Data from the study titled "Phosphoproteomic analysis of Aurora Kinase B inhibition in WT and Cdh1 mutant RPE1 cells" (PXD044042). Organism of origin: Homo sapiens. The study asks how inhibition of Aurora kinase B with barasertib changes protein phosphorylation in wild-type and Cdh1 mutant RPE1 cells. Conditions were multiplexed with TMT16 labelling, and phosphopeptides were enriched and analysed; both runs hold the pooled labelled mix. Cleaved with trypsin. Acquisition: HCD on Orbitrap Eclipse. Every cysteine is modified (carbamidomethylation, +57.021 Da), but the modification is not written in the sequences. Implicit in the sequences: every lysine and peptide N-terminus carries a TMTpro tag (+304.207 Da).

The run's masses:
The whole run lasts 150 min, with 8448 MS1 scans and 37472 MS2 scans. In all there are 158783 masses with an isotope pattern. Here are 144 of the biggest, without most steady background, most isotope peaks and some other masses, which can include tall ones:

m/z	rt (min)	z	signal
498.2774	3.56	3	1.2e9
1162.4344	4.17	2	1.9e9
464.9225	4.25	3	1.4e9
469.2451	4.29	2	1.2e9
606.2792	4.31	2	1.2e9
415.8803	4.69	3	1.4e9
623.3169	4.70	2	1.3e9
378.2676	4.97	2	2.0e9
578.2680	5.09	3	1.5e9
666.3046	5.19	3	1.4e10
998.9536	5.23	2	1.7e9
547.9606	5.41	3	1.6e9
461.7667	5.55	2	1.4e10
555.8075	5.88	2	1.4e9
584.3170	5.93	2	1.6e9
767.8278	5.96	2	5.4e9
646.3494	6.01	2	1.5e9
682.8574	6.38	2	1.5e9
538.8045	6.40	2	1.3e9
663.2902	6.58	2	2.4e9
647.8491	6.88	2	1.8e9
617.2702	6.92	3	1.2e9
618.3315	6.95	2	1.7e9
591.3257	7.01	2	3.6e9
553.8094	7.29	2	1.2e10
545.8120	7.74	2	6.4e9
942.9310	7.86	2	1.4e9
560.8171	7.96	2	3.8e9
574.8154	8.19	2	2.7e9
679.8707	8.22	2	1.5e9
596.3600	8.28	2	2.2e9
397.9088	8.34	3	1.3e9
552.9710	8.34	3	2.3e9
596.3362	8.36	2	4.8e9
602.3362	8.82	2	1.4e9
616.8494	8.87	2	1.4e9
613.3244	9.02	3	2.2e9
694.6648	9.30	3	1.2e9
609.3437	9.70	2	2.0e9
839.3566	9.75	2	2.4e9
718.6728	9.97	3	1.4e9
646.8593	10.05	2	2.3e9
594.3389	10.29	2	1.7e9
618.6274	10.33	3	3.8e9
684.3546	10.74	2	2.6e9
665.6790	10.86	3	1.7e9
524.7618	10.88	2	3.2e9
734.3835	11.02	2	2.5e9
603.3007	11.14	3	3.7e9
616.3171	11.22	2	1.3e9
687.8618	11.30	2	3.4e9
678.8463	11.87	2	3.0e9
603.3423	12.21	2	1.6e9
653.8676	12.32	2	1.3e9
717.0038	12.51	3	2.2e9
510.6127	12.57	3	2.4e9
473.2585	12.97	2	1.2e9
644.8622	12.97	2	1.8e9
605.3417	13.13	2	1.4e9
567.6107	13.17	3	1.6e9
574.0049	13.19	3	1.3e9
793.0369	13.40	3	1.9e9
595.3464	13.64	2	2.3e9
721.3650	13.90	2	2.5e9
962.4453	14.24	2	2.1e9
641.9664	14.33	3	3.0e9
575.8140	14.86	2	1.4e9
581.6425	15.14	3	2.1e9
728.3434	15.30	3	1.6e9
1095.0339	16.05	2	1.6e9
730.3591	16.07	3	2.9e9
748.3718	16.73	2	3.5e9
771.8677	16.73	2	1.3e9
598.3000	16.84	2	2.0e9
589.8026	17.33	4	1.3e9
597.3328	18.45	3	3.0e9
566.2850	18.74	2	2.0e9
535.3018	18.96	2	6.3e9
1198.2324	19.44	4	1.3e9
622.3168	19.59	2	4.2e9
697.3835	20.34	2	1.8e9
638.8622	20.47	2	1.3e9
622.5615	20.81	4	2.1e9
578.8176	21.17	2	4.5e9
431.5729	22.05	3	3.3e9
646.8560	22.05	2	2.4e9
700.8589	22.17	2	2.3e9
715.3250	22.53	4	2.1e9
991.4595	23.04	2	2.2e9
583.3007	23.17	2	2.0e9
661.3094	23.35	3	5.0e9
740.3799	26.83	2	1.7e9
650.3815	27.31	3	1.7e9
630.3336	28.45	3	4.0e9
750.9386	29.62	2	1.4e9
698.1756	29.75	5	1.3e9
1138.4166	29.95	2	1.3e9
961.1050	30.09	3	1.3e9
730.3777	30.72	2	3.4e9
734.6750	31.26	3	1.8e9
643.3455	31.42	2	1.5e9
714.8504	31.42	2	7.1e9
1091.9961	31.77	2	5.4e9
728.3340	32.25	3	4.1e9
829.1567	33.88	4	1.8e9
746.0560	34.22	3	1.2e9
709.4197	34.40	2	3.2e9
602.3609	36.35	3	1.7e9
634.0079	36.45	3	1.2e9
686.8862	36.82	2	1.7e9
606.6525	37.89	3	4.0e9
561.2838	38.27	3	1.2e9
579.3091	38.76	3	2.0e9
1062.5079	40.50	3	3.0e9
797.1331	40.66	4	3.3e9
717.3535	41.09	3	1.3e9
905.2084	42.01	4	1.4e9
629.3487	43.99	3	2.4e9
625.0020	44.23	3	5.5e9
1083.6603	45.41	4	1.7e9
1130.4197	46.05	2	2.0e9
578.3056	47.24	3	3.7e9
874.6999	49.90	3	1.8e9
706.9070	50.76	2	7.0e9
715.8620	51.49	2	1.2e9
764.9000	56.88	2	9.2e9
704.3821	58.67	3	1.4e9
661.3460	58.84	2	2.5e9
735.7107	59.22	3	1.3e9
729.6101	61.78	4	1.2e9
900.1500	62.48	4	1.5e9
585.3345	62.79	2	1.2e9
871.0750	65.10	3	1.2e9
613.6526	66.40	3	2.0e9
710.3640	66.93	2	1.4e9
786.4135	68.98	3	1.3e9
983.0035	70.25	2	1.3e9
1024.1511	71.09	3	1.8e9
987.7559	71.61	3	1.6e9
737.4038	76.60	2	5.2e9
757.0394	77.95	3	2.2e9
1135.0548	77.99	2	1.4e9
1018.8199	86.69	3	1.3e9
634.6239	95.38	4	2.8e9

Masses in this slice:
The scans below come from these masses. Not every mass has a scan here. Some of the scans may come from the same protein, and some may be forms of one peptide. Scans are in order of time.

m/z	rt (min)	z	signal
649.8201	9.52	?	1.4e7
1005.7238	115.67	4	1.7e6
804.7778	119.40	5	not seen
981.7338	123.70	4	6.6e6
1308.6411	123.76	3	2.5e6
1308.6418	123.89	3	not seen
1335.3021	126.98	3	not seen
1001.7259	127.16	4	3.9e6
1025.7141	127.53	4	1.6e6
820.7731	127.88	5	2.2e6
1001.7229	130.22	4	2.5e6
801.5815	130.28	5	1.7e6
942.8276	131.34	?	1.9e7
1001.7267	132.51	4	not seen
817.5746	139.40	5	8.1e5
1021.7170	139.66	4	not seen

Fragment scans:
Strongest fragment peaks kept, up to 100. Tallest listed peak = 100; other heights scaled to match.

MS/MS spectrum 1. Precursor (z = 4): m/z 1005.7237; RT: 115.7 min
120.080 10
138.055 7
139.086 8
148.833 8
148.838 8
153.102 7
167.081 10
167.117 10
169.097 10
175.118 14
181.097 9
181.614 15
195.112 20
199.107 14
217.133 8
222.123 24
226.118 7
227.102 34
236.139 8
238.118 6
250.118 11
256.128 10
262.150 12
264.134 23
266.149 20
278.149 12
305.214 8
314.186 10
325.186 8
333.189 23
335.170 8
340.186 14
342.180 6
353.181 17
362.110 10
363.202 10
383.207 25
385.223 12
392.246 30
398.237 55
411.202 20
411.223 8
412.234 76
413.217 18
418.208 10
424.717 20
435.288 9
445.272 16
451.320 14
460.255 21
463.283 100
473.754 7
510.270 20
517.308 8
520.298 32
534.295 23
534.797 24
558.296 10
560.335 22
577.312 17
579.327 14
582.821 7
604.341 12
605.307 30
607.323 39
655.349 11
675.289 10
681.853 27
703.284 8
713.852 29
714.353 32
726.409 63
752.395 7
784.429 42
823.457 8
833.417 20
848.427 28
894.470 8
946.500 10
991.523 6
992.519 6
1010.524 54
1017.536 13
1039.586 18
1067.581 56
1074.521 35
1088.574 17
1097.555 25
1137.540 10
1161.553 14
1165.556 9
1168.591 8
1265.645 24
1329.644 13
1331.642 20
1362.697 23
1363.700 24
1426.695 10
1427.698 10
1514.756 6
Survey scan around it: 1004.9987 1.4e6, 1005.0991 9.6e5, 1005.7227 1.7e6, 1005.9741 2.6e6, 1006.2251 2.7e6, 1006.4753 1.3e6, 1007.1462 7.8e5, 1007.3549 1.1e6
Likeliest peptide: SAPPS(ph)PPFPPPPAFPELAACT(ph)PPASPEPM(ox)SALASR
Chance of being right: 0.90
Next best: -
From: Palladin (PALLD, Q8WX93)
Peak annotations: 120.080 (imm. F), 175.118 (y1), 238.118 (internal PAS-H2O), 256.128 (internal PAS), 262.150 (y2), 266.149 (internal APP), 305.214 (cleaved tag), 333.189 (y3), 340.186 (internal PEL), 342.180 (internal PPF), 353.181 (internal PPAS), 362.110 (internal PPS(ph)), 363.202 (internal PPPA), 392.246 (b1), 411.223 (internal PELA), 413.217 (internal PPAF), 424.717 (y8^2+), 435.288 (a2), 445.272 (b2-H2O), 460.255 (internal PPPPA), 463.283 (b2), 510.270 (internal PPPAF), 517.308 (y5), 560.335 (b3), 604.341 (y6), 607.323 (internal PPPPAF), 681.853 (y14-CH4SO^2+), 703.284 (internal PPS(ph)PPF), 713.852 (y14^2+), 714.353 (y14^2+ M+1), 726.409 (b5-H3PO4), 784.429 (y8-CH4SO), 823.457 (b6-H3PO4), 848.427 (y8), 1010.524 (y10-CH4SO), 1067.581 (b8-H3PO4), 1074.521 (y10), 1097.555 (y11-CH4SO), 1161.553 (y11), 1165.556 (b8), 1168.591 (y12-CH4SO), 1265.645 (y13-CH4SO), 1329.644 (y13), 1362.697 (y14-CH4SO), 1363.700 (y14-CH4SO M+1), 1426.695 (y14), 1427.698 (y14 M+1)

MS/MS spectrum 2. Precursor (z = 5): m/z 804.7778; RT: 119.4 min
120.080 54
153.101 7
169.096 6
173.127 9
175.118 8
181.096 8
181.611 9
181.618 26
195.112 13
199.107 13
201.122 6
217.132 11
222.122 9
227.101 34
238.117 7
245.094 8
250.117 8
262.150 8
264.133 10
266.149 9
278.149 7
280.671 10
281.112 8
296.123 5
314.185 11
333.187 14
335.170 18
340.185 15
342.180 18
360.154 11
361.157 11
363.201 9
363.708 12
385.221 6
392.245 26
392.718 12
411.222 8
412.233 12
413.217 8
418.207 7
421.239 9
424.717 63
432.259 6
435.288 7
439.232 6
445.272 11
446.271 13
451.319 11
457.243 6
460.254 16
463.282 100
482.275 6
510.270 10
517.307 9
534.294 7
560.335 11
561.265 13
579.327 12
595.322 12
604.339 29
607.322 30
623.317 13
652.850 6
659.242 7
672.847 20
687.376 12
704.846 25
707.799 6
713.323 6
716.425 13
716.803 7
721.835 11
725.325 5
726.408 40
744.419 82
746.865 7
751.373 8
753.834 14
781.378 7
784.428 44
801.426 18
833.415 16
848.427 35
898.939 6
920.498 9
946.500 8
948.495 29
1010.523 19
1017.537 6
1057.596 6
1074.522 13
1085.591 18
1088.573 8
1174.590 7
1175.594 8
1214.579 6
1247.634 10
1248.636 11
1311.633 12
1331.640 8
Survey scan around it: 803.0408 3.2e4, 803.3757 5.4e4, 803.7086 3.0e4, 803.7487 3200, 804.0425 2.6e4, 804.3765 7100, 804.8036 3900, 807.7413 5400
The same neutral mass as scan 1, at another charge, but 4 min later. A modification may sit on another residue here, which would move the fragments between the two sites. Recurring here: scan 1's y1, y2, y3, y5, y6, y8, y8^2+ and y10.
Likeliest peptide: SAPPSPPFPPPPAFPELAACT(ph)PPAS(ph)PEPM(ox)SALASR
Chance of being right: 0.90
Next best: SAPPS(ph)PPFPPPPAFPELAACTPPAS(ph)PEPM(ox)SALASR 0.05
The fragments leave the site open.
From: Palladin (PALLD, Q8WX93)
Peak annotations (first sequence): 120.080 (imm. F), 169.096 (internal AP), 175.118 (y1), 195.112 (internal PP), 199.107 (internal PE-CO), 227.101 (internal PE), 245.094 (internal PM(ox)), 262.150 (y2), 266.149 (internal APP), 333.187 (y3), 340.185 (internal PEL), 342.180 (internal PPF), 363.201 (internal PPPA), 392.245 (b1), 392.718 (y8-CH4SO^2+), 411.222 (internal PELA), 413.217 (internal PPAF), 424.717 (y8^2+), 435.288 (a2), 439.232 (internal PPFP), 445.272 (b2-H2O), 446.271 (y4), 460.254 (internal PPPPA), 463.282 (b2), 510.270 (internal PPPAF), 517.307 (y5), 560.335 (b3), 604.339 (y6), 607.322 (internal PPPPAF), 623.317 (internal PPSPPF), 659.242 (internal PPAS(ph)PE), 687.376 (y7-CH4SO), 704.846 (y14-H3PO4^2+), 716.425 (a5), 721.835 (y14-CH4SO^2+), 726.408 (b5-H2O), 744.419 (b5), 751.373 (y7), 753.834 (y14^2+), 784.428 (y8-CH4SO), 848.427 (y8), 1010.523 (y10-CH4SO), 1057.596 (a8), 1074.522 (y10), 1085.591 (b8), 1214.579 (y12-H3PO4), 1311.633 (y13-H3PO4)

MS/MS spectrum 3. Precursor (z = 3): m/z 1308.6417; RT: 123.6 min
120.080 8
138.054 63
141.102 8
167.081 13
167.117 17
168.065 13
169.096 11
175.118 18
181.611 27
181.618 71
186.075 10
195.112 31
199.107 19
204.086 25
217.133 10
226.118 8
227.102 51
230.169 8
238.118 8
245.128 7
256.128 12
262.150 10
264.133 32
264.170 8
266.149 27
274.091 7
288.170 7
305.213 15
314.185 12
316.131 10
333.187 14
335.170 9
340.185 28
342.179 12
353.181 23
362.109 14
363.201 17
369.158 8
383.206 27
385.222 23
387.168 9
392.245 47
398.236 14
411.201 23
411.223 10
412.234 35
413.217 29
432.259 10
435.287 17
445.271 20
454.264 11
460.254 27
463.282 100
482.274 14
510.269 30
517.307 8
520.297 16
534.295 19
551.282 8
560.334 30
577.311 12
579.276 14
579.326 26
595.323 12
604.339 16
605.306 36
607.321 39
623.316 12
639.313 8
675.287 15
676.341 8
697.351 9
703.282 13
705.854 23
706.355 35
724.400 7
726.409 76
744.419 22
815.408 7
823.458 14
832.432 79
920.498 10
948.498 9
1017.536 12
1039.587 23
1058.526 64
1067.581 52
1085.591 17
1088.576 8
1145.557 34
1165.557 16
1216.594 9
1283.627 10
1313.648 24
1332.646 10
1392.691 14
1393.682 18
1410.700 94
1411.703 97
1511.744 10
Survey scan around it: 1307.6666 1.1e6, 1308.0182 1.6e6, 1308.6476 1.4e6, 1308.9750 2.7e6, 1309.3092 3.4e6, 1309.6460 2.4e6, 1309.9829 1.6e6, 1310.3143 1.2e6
Against scan 2, this peptide measures about 95.95 Da lighter. Recurring here: that scan's b1, b2, b3, y1, y2, y3, y5 and y6. Moved by the same mass, divided by the ion's charge: scan 2's y14^2+ to 705.854.
Likeliest peptide: SAPPS(ph)PPFPPPPAFPELAACTPPASPEPMSALASR
Chance of being right: 0.99
Next best: -
From: Palladin (PALLD, Q8WX93)
Peak annotations: 120.080 (imm. F), 175.118 (y1), 238.118 (internal PAS-H2O), 256.128 (internal PAS), 262.150 (y2), 266.149 (internal APP), 305.213 (cleaved tag), 316.131 (internal PMS), 333.187 (y3), 340.185 (internal PEL), 342.179 (internal PPF), 353.181 (internal PPAS), 362.109 (internal PPS(ph)), 363.201 (internal PPPA), 387.168 (internal PMSA), 392.245 (b1), 411.223 (internal PELA), 413.217 (internal PPAF), 435.287 (a2), 445.271 (b2-H2O), 460.254 (internal PPPPA), 463.282 (b2), 510.269 (internal PPPAF), 517.307 (y5), 560.334 (b3), 579.276 (internal PPASPE), 604.339 (y6), 607.321 (internal PPPPAF), 639.313 (internal PPAFPE), 703.282 (internal PPS(ph)PPF), 705.854 (y14^2+), 706.355 (y14^2+ M+1), 726.409 (b5-H3PO4), 815.408 (y8-NH3), 823.458 (b6-H3PO4), 832.432 (y8), 1058.526 (y10), 1067.581 (b8-H3PO4), 1145.557 (y11), 1165.557 (b8), 1216.594 (y12), 1313.648 (y13), 1392.691 (y14-H2O), 1393.682 (y14-NH3), 1410.700 (y14), 1411.703 (y14 M+1), 1511.744 (y15)

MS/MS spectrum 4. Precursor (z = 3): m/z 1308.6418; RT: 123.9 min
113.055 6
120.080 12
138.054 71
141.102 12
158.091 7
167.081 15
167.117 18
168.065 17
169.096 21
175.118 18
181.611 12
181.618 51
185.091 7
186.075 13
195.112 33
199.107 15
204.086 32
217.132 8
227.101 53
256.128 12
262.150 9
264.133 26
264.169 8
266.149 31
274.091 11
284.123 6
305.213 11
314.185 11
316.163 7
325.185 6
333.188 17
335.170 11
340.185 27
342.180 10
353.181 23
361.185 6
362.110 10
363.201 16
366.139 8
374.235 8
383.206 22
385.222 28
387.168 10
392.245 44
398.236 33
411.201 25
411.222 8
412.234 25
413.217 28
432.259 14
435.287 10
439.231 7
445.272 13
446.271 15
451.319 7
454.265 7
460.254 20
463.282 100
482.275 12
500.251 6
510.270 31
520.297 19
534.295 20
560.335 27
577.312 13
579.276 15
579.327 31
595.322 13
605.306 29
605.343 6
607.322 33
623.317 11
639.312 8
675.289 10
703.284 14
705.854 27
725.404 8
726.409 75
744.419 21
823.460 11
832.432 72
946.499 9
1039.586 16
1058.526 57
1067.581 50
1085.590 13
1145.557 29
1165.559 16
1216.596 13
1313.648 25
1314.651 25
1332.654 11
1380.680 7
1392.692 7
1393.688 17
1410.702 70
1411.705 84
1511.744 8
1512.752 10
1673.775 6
Same precursor as scan 3 and at about the same time. Shared peaks include scan 3's y8, y10, y11, y12, y13, y14, y14^2+ and y15.
Likeliest peptide: SAPPS(ph)PPFPPPPAFPELAACTPPASPEPMSALASR
Chance of being right: 0.99
Next best: -
From: Palladin (PALLD, Q8WX93)
Peak annotations: 120.080 (imm. F), 158.091 (y1-NH3), 175.118 (y1), 256.128 (internal PAS), 262.150 (y2), 266.149 (internal APP), 305.213 (cleaved tag), 316.163 (y3-NH3), 333.188 (y3), 340.185 (internal PEL), 342.180 (internal PPF), 353.181 (internal PPAS), 362.110 (internal PPS(ph)), 363.201 (internal PPPA), 387.168 (internal PMSA), 392.245 (b1), 411.222 (internal PELA), 413.217 (internal PPAF), 435.287 (a2), 439.231 (internal PPFP), 445.272 (b2-H2O), 446.271 (y4), 460.254 (internal PPPPA), 463.282 (b2), 500.251 (internal PMSAL), 510.270 (internal PPPAF), 560.335 (b3), 579.276 (internal PPASPE), 607.322 (internal PPPPAF), 639.312 (internal PPAFPE), 703.284 (internal PPS(ph)PPF), 705.854 (y14^2+), 726.409 (b5-H3PO4), 823.460 (b6-H3PO4), 832.432 (y8), 1058.526 (y10), 1067.581 (b8-H3PO4), 1145.557 (y11), 1165.559 (b8), 1216.596 (y12), 1313.648 (y13), 1314.651 (y13 M+1), 1392.692 (y14-H2O), 1410.702 (y14), 1411.705 (y14 M+1), 1511.744 (y15), 1512.752 (y15 M+1), 1673.775 (y32-H2O^2+)

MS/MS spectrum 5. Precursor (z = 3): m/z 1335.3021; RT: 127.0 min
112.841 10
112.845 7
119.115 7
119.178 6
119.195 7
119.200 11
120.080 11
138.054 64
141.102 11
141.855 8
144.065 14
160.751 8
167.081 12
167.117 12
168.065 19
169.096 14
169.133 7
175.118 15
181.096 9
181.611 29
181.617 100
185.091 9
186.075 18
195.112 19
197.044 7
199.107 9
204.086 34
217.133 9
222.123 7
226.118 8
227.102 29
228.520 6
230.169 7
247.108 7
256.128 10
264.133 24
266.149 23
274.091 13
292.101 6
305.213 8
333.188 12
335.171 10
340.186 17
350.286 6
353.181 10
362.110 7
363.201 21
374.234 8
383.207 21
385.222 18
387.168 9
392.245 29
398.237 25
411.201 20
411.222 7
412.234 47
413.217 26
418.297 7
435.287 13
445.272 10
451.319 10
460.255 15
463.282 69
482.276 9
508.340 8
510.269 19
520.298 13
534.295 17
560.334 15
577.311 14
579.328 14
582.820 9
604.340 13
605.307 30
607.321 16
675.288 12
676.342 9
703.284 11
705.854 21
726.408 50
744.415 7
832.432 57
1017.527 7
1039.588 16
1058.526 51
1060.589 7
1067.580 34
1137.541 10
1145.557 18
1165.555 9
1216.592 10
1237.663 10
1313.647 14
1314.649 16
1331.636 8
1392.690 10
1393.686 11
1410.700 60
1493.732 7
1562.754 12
Compared with scan 4, this peptide measures about 79.98 Da heavier. The peaks in common include scan 4's y3, y8, y10, y11, y12, y13, y14 and y14^2+.
Likeliest peptide: SAPPS(ph)PPFPPPPAFPELAACT(ph)PPASPEPMSALASR
Chance of being right: 0.90
Next best: -
From: Palladin (PALLD, Q8WX93)
Peak annotations: 120.080 (imm. F), 175.118 (y1), 256.128 (internal PAS), 266.149 (internal APP), 305.213 (cleaved tag), 333.188 (y3), 340.186 (internal PEL), 353.181 (internal PPAS), 362.110 (internal PPS(ph)), 363.201 (internal PPPA), 387.168 (internal PMSA), 392.245 (b1), 411.222 (internal PELA), 413.217 (internal PPAF), 435.287 (a2), 445.272 (b2-H2O), 460.255 (internal PPPPA), 463.282 (b2), 510.269 (internal PPPAF), 560.334 (b3), 604.340 (y6), 607.321 (internal PPPPAF), 703.284 (internal PPS(ph)PPF), 705.854 (y14^2+), 726.408 (b5-H3PO4), 832.432 (y8), 1058.526 (y10), 1067.580 (b8-H3PO4), 1145.557 (y11), 1165.555 (b8), 1216.592 (y12), 1313.647 (y13), 1314.649 (y13 M+1), 1392.690 (y14-H2O), 1393.686 (y14-NH3), 1410.700 (y14), 1493.732 (y15-H3PO4)

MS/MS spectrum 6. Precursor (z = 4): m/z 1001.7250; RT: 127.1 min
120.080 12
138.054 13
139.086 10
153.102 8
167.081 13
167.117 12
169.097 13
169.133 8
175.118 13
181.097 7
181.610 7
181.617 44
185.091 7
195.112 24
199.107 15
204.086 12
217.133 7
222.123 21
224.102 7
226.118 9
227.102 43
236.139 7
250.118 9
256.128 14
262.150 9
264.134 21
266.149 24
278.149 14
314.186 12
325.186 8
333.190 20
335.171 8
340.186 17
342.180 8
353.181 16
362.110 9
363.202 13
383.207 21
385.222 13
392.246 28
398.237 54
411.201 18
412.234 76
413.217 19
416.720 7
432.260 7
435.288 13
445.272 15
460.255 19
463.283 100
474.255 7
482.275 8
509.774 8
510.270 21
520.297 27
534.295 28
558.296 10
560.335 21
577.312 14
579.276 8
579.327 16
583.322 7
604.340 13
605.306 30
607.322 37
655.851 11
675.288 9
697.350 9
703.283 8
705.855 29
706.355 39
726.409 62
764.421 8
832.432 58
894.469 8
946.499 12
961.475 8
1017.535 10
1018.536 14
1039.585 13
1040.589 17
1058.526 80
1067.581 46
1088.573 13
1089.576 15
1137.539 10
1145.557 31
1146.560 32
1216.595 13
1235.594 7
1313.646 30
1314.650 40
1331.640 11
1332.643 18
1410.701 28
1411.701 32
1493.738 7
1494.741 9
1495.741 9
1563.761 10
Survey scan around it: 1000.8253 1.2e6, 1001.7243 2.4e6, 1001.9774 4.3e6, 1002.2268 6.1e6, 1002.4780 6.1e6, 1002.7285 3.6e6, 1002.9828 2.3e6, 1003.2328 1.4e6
Same neutral mass as scan 5, at another charge and at about the same time. The peaks in common include that scan's y6, y8, y10, y11, y12, y13, y14 and y14^2+.
Likeliest peptide: SAPPS(ph)PPFPPPPAFPELAACT(ph)PPASPEPMSALASR
Chance of being right: 0.99
Next best: -
From: Palladin (PALLD, Q8WX93)
Peak annotations: 120.080 (imm. F), 175.118 (y1), 256.128 (internal PAS), 262.150 (y2), 266.149 (internal APP), 333.190 (y3), 340.186 (internal PEL), 342.180 (internal PPF), 353.181 (internal PPAS), 362.110 (internal PPS(ph)), 363.202 (internal PPPA), 392.246 (b1), 413.217 (internal PPAF), 416.720 (y8^2+), 435.288 (a2), 445.272 (b2-H2O), 460.255 (internal PPPPA), 463.283 (b2), 510.270 (internal PPPAF), 560.335 (b3), 579.276 (internal PPASPE), 604.340 (y6), 607.322 (internal PPPPAF), 703.283 (internal PPS(ph)PPF), 705.855 (y14^2+), 706.355 (y14^2+ M+1), 726.409 (b5-H3PO4), 832.432 (y8), 961.475 (y9), 1058.526 (y10), 1067.581 (b8-H3PO4), 1145.557 (y11), 1146.560 (y11 M+1), 1216.595 (y12), 1313.646 (y13), 1314.650 (y13 M+1), 1410.701 (y14), 1411.701 (y14 M+1), 1493.738 (y15-H3PO4), 1494.741 (y15-H3PO4 M+1), 1495.741 (y15-H3PO4 M+2)

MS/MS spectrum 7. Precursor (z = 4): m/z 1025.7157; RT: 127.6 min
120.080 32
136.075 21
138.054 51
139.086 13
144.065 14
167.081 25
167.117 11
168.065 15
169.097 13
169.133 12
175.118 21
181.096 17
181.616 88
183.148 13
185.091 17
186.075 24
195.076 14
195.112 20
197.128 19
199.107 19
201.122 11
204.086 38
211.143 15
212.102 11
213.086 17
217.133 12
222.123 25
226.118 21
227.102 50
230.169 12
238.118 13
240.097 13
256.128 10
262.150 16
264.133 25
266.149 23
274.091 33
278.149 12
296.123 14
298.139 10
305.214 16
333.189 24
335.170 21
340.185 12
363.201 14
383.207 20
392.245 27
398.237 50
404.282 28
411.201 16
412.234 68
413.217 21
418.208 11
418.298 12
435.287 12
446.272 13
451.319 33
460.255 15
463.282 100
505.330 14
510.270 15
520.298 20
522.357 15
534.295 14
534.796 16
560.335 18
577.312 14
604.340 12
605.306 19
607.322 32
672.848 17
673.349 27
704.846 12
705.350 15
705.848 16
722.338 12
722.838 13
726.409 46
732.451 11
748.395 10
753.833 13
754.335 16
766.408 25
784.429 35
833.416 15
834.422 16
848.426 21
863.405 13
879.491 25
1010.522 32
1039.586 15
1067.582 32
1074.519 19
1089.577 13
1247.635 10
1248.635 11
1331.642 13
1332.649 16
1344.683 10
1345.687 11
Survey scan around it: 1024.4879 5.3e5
Compared with scan 1, the neutral mass is about 79.97 Da heavier. Recurring here: that scan's b2, b3, y1, y2, y3, y6, y8 and y10. Shifted by that mass, divided by the ion's charge: that scan's y14^2+ to 753.833.
Likeliest peptide: SAPPS(ph)PPFPPPPAFPELAACT(ph)PPAS(ph)PEPM(ox)SALASR
Chance of being right: 0.90
Next best: -
From: Palladin (PALLD, Q8WX93)
Peak annotations: 120.080 (imm. F), 175.118 (y1), 262.150 (y2), 266.149 (internal APP), 305.214 (cleaved tag), 333.189 (y3), 340.185 (internal PEL), 363.201 (internal PPPA), 392.245 (b1), 413.217 (internal PPAF), 435.287 (a2), 446.272 (y4), 460.255 (internal PPPPA), 463.282 (b2), 510.270 (internal PPPAF), 560.335 (b3), 604.340 (y6), 607.322 (internal PPPPAF), 704.846 (y14-H3PO4^2+), 705.350 (y14-H3PO4^2+ M+1), 705.848 (y14-H3PO4^2+ M+2), 726.409 (b5-H3PO4), 753.833 (y14^2+), 754.335 (y14^2+ M+1), 784.429 (y8-CH4SO), 848.426 (y8), 1010.522 (y10-CH4SO), 1067.582 (b8-H3PO4), 1074.519 (y10)

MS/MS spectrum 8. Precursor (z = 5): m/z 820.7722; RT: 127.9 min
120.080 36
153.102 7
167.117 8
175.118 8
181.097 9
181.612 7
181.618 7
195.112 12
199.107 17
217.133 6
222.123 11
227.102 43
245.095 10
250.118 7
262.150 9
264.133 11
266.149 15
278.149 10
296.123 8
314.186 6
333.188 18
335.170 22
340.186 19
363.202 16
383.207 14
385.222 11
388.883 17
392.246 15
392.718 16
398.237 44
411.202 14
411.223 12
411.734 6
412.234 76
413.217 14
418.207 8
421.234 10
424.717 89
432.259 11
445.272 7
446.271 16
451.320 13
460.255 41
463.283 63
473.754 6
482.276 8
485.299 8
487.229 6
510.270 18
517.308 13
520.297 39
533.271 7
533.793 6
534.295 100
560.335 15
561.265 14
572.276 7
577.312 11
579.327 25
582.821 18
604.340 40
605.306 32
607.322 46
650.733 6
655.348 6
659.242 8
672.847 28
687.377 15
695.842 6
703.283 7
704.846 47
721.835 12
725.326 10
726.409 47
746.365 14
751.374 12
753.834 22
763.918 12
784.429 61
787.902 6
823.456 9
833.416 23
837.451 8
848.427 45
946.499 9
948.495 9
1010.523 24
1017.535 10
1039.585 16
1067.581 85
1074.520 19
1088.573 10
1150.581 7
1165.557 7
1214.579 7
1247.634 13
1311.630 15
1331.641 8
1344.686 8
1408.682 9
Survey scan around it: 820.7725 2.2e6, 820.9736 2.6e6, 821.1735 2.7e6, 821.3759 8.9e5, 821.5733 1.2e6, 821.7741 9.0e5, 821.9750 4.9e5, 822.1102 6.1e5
The same neutral mass as scan 7, at another charge and at about the same time. Shared peaks include scan 7's y1, y2, y3, y4, y6, y8, y10 and y14^2+.
Likeliest peptide: SAPPS(ph)PPFPPPPAFPELAACT(ph)PPAS(ph)PEPM(ox)SALASR
Chance of being right: 0.98
Next best: -
From: Palladin (PALLD, Q8WX93)
Peak annotations: 120.080 (imm. F), 175.118 (y1), 262.150 (y2), 266.149 (internal APP), 333.188 (y3), 340.186 (internal PEL), 363.202 (internal PPPA), 392.246 (b1), 392.718 (y8-CH4SO^2+), 411.223 (internal PELA), 413.217 (internal PPAF), 424.717 (y8^2+), 445.272 (b2-H2O), 446.271 (y4), 460.255 (internal PPPPA), 463.283 (b2), 510.270 (internal PPPAF), 517.308 (y5), 560.335 (b3), 572.276 (y11-H3PO4^2+), 604.340 (y6), 607.322 (internal PPPPAF), 659.242 (internal PPAS(ph)PE), 687.377 (y7-CH4SO), 703.283 (internal PPS(ph)PPF), 704.846 (y14-H3PO4^2+), 721.835 (y14-CH4SO^2+), 726.409 (b5-H3PO4), 751.374 (y7), 753.834 (y14^2+), 784.429 (y8-CH4SO), 823.456 (b6-H3PO4), 848.427 (y8), 1010.523 (y10-CH4SO), 1067.581 (b8-H3PO4), 1074.520 (y10), 1165.557 (b8), 1214.579 (y12-H3PO4), 1311.630 (y13-H3PO4), 1408.682 (y14-H3PO4)

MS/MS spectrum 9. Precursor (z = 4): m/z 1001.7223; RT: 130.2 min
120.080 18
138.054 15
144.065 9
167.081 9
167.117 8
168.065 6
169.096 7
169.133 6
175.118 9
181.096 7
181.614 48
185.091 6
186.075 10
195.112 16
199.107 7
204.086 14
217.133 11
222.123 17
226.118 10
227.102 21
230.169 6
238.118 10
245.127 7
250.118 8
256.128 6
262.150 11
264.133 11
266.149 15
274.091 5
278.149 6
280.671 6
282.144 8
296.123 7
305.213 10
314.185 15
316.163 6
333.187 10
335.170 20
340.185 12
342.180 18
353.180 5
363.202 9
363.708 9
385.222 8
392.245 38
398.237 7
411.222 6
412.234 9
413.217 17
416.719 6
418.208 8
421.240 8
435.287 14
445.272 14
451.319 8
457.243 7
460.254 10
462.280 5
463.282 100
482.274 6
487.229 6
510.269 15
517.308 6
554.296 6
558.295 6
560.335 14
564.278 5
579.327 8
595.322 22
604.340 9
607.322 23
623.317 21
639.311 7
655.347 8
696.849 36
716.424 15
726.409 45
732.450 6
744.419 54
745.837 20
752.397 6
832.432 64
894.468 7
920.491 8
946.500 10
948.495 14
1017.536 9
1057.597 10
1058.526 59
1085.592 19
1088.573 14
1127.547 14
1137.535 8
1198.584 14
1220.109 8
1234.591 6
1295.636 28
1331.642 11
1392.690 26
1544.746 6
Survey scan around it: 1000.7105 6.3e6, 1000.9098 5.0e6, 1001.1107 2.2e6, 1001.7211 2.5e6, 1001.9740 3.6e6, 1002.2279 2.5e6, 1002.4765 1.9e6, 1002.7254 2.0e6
The same precursor as scan 6, but 3 min later. A modification may sit on another residue here, which would move the fragments between the two sites. Shared peaks include that scan's b3, y1, y2, y3, y6, y8, y8^2+ and y10.
Likeliest peptide: SAPPSPPFPPPPAFPELAACT(ph)PPAS(ph)PEPMSALASR
Chance of being right: 0.90
Next best: -
From: Palladin (PALLD, Q8WX93)
Peak annotations: 120.080 (imm. F), 167.081 (internal PS-H2O), 167.117 (internal PP-CO), 169.096 (internal AP), 175.118 (y1), 185.091 (internal PS), 195.112 (internal PP), 199.107 (internal PE-CO), 227.102 (internal PE), 245.127 (y2-NH3), 262.150 (y2), 264.133 (internal PPS-H2O), 266.149 (internal APP), 282.144 (internal PPS), 305.213 (cleaved tag), 316.163 (y3-NH3), 333.187 (y3), 340.185 (internal PEL), 342.180 (internal PPF), 353.180 (internal APPS), 363.202 (internal PPPA), 392.245 (b1), 411.222 (internal PELA), 413.217 (internal PPAF), 416.719 (y8^2+), 435.287 (a2), 445.272 (b2-H2O), 460.254 (internal PPPPA), 463.282 (b2), 510.269 (internal PPPAF), 517.308 (y5), 560.335 (b3), 564.278 (y11-H3PO4^2+), 604.340 (y6), 607.322 (internal PPPPAF), 623.317 (internal PPSPPF), 639.311 (internal PPAFPE), 655.347 (internal PAFPEL), 696.849 (y14-H3PO4^2+), 716.424 (a5), 726.409 (b5-H2O), 744.419 (b5), 745.837 (y14^2+), 832.432 (y8), 1057.597 (a8), 1058.526 (y10), 1085.592 (b8), 1127.547 (y11-H3PO4), 1198.584 (y12-H3PO4), 1295.636 (y13-H3PO4), 1392.690 (y14-H3PO4)

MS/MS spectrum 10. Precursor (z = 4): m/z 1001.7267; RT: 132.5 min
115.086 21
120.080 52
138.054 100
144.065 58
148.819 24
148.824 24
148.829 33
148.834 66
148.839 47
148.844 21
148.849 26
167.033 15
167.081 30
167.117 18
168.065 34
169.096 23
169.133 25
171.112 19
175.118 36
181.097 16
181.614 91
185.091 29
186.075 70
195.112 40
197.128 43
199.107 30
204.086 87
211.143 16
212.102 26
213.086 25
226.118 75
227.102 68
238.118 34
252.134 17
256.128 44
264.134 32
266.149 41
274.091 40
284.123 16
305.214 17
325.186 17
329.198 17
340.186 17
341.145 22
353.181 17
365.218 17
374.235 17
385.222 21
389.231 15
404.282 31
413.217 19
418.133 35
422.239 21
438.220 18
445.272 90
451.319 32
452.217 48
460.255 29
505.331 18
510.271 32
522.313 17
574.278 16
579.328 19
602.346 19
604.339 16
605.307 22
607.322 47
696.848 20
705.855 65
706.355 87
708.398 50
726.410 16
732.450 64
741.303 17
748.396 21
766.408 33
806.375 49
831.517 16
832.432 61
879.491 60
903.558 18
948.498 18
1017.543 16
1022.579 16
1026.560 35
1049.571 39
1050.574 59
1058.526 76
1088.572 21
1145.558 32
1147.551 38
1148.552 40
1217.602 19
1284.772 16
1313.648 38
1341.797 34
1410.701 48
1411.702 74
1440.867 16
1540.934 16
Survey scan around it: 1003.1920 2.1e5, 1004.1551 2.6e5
The same neutral mass as scan 5, at another charge, but 6 min later. A modification may sit on another residue here, which would move the fragments between the two sites. The peaks in common include scan 5's y1, y6, y8, y10, y11, y13, y14 and y14^2+.
Likeliest peptide: S(ph)APPS(ph)PPFPPPPAFPELAACTPPASPEPMSALASR
Chance of being right: 0.90
Next best: -
From: Palladin (PALLD, Q8WX93)
Peak annotations: 120.080 (imm. F), 175.118 (y1), 305.214 (cleaved tag), 445.272 (b2-H3PO4), 604.339 (y6), 696.848 (y14-H2O^2+), 705.855 (y14^2+), 706.355 (y14^2+ M+1), 806.375 (b5-H3PO4), 832.432 (y8), 1058.526 (y10), 1145.558 (y11), 1147.551 (b8-H3PO4), 1148.552 (b8-H3PO4 M+1), 1313.648 (y13), 1410.701 (y14), 1411.702 (y14 M+1)

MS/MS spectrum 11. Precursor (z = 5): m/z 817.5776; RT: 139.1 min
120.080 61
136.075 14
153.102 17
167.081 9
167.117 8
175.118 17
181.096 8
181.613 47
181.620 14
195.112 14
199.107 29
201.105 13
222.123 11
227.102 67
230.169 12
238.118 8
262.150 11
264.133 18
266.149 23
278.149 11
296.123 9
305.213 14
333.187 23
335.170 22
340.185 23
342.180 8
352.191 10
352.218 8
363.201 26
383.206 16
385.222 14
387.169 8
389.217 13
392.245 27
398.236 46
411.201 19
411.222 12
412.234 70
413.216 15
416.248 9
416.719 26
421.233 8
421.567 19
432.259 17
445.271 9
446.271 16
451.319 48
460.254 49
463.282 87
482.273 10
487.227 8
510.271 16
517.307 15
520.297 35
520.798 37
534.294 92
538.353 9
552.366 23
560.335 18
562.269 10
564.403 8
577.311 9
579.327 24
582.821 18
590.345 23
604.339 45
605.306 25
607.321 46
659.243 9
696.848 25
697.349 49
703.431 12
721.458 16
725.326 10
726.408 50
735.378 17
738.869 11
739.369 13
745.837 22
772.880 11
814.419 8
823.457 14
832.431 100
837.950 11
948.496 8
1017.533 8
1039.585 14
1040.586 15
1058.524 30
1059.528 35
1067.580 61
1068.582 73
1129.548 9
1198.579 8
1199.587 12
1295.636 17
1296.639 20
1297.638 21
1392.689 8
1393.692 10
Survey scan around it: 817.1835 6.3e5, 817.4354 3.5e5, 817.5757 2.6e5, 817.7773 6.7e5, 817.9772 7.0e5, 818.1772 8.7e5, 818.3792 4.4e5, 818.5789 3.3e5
Against scan 5, this peptide measures about 79.97 Da heavier. Recurring here: that scan's b1, b2, b3, y1, y3, y6, y8 and y10. Shifted by that mass, divided by the ion's charge: that scan's y14^2+ to 745.837.
Likeliest peptide: SAPPS(ph)PPFPPPPAFPELAACT(ph)PPAS(ph)PEPMSALASR
Chance of being right: 0.98
Next best: -
From: Palladin (PALLD, Q8WX93)
Peak annotations: 120.080 (imm. F), 175.118 (y1), 262.150 (y2), 266.149 (internal APP), 305.213 (cleaved tag), 333.187 (y3), 340.185 (internal PEL), 342.180 (internal PPF), 363.201 (internal PPPA), 387.169 (internal PMSA), 389.217 (internal PPPP), 392.245 (b1), 411.222 (internal PELA), 413.216 (internal PPAF), 416.719 (y8^2+), 445.271 (b2-H2O), 446.271 (y4), 460.254 (internal PPPPA), 463.282 (b2), 510.271 (internal PPPAF), 517.307 (y5), 560.335 (b3), 604.339 (y6), 607.321 (internal PPPPAF), 659.243 (internal PPAS(ph)PE), 696.848 (y14-H3PO4^2+), 726.408 (b5-H3PO4), 735.378 (y7), 745.837 (y14^2+), 814.419 (y8-H2O), 823.457 (b6-H3PO4), 832.431 (y8), 1058.524 (y10), 1059.528 (y10 M+1), 1067.580 (b8-H3PO4), 1068.582 (b8-H3PO4 M+1), 1198.579 (y12-H3PO4), 1199.587 (y12-H3PO4 M+1), 1295.636 (y13-H3PO4), 1296.639 (y13-H3PO4 M+1), 1297.638 (y13-H3PO4 M+2), 1392.689 (y14-H3PO4), 1393.692 (y14-H3PO4 M+1)

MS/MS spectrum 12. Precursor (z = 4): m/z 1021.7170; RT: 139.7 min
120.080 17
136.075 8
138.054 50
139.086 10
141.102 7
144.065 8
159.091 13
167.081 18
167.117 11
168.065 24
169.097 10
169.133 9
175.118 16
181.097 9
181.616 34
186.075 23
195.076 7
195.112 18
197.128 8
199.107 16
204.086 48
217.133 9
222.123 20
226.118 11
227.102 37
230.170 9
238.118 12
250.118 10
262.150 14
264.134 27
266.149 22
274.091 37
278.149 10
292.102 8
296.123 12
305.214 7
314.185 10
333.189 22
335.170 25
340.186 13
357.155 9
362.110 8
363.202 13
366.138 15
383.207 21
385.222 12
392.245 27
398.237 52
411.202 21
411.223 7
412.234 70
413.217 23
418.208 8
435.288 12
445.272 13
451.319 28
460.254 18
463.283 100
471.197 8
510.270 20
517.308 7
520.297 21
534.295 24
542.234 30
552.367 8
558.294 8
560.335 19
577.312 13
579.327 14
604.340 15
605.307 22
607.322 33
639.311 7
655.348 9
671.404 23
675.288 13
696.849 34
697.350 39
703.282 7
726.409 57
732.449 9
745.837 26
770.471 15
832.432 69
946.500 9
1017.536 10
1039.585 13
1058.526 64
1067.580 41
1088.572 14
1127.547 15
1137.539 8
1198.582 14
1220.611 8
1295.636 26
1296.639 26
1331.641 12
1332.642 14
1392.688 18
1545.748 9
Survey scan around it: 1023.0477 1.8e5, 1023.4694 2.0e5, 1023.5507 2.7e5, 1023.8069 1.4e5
Same neutral mass as scan 11, in a different charge state. Recurring here: scan 11's y1, y2, y3, y5, y6, y8, y10 and y14^2+.
Likeliest peptide: SAPPS(ph)PPFPPPPAFPELAACT(ph)PPAS(ph)PEPMSALASR
Chance of being right: 0.90
Next best: -
From: Palladin (PALLD, Q8WX93)
Peak annotations: 120.080 (imm. F), 175.118 (y1), 262.150 (y2), 266.149 (internal APP), 305.214 (cleaved tag), 333.189 (y3), 340.186 (internal PEL), 362.110 (internal PPS(ph)), 363.202 (internal PPPA), 392.245 (b1), 411.223 (internal PELA), 413.217 (internal PPAF), 435.288 (a2), 445.272 (b2-H2O), 460.254 (internal PPPPA), 463.283 (b2), 510.270 (internal PPPAF), 517.308 (y5), 560.335 (b3), 604.340 (y6), 607.322 (internal PPPPAF), 639.311 (internal PPAFPE), 655.348 (internal PAFPEL), 696.849 (y14-H3PO4^2+), 697.350 (y14-H3PO4^2+ M+1), 703.282 (internal PPS(ph)PPF), 726.409 (b5-H3PO4), 745.837 (y14^2+), 832.432 (y8), 1058.526 (y10), 1067.580 (b8-H3PO4), 1127.547 (y11-H3PO4), 1198.582 (y12-H3PO4), 1295.636 (y13-H3PO4), 1296.639 (y13-H3PO4 M+1), 1392.688 (y14-H3PO4)

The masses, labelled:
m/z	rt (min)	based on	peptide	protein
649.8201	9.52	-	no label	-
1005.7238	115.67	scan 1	SAPPS(ph)PPFPPPPAFPELAACT(ph)PPASPEPM(ox)SALASR	PALLD
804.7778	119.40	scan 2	SAPPSPPFPPPPAFPELAACT(ph)PPAS(ph)PEPM(ox)SALASR (site uncertain)	PALLD
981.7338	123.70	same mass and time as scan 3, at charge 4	SAPPS(ph)PPFPPPPAFPELAACTPPASPEPMSALASR	PALLD
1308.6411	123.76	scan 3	SAPPS(ph)PPFPPPPAFPELAACTPPASPEPMSALASR	PALLD
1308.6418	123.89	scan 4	SAPPS(ph)PPFPPPPAFPELAACTPPASPEPMSALASR	PALLD
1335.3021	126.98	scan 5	SAPPS(ph)PPFPPPPAFPELAACT(ph)PPASPEPMSALASR	PALLD
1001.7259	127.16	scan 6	SAPPS(ph)PPFPPPPAFPELAACT(ph)PPASPEPMSALASR	PALLD
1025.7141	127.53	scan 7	SAPPS(ph)PPFPPPPAFPELAACT(ph)PPAS(ph)PEPM(ox)SALASR	PALLD
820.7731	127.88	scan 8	SAPPS(ph)PPFPPPPAFPELAACT(ph)PPAS(ph)PEPM(ox)SALASR	PALLD
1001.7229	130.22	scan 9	SAPPSPPFPPPPAFPELAACT(ph)PPAS(ph)PEPMSALASR	PALLD
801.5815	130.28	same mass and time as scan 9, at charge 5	SAPPSPPFPPPPAFPELAACT(ph)PPAS(ph)PEPMSALASR	PALLD
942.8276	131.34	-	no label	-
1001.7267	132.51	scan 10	S(ph)APPS(ph)PPFPPPPAFPELAACTPPASPEPMSALASR	PALLD
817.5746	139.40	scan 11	SAPPS(ph)PPFPPPPAFPELAACT(ph)PPAS(ph)PEPMSALASR	PALLD
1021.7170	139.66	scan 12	SAPPS(ph)PPFPPPPAFPELAACT(ph)PPAS(ph)PEPMSALASR	PALLD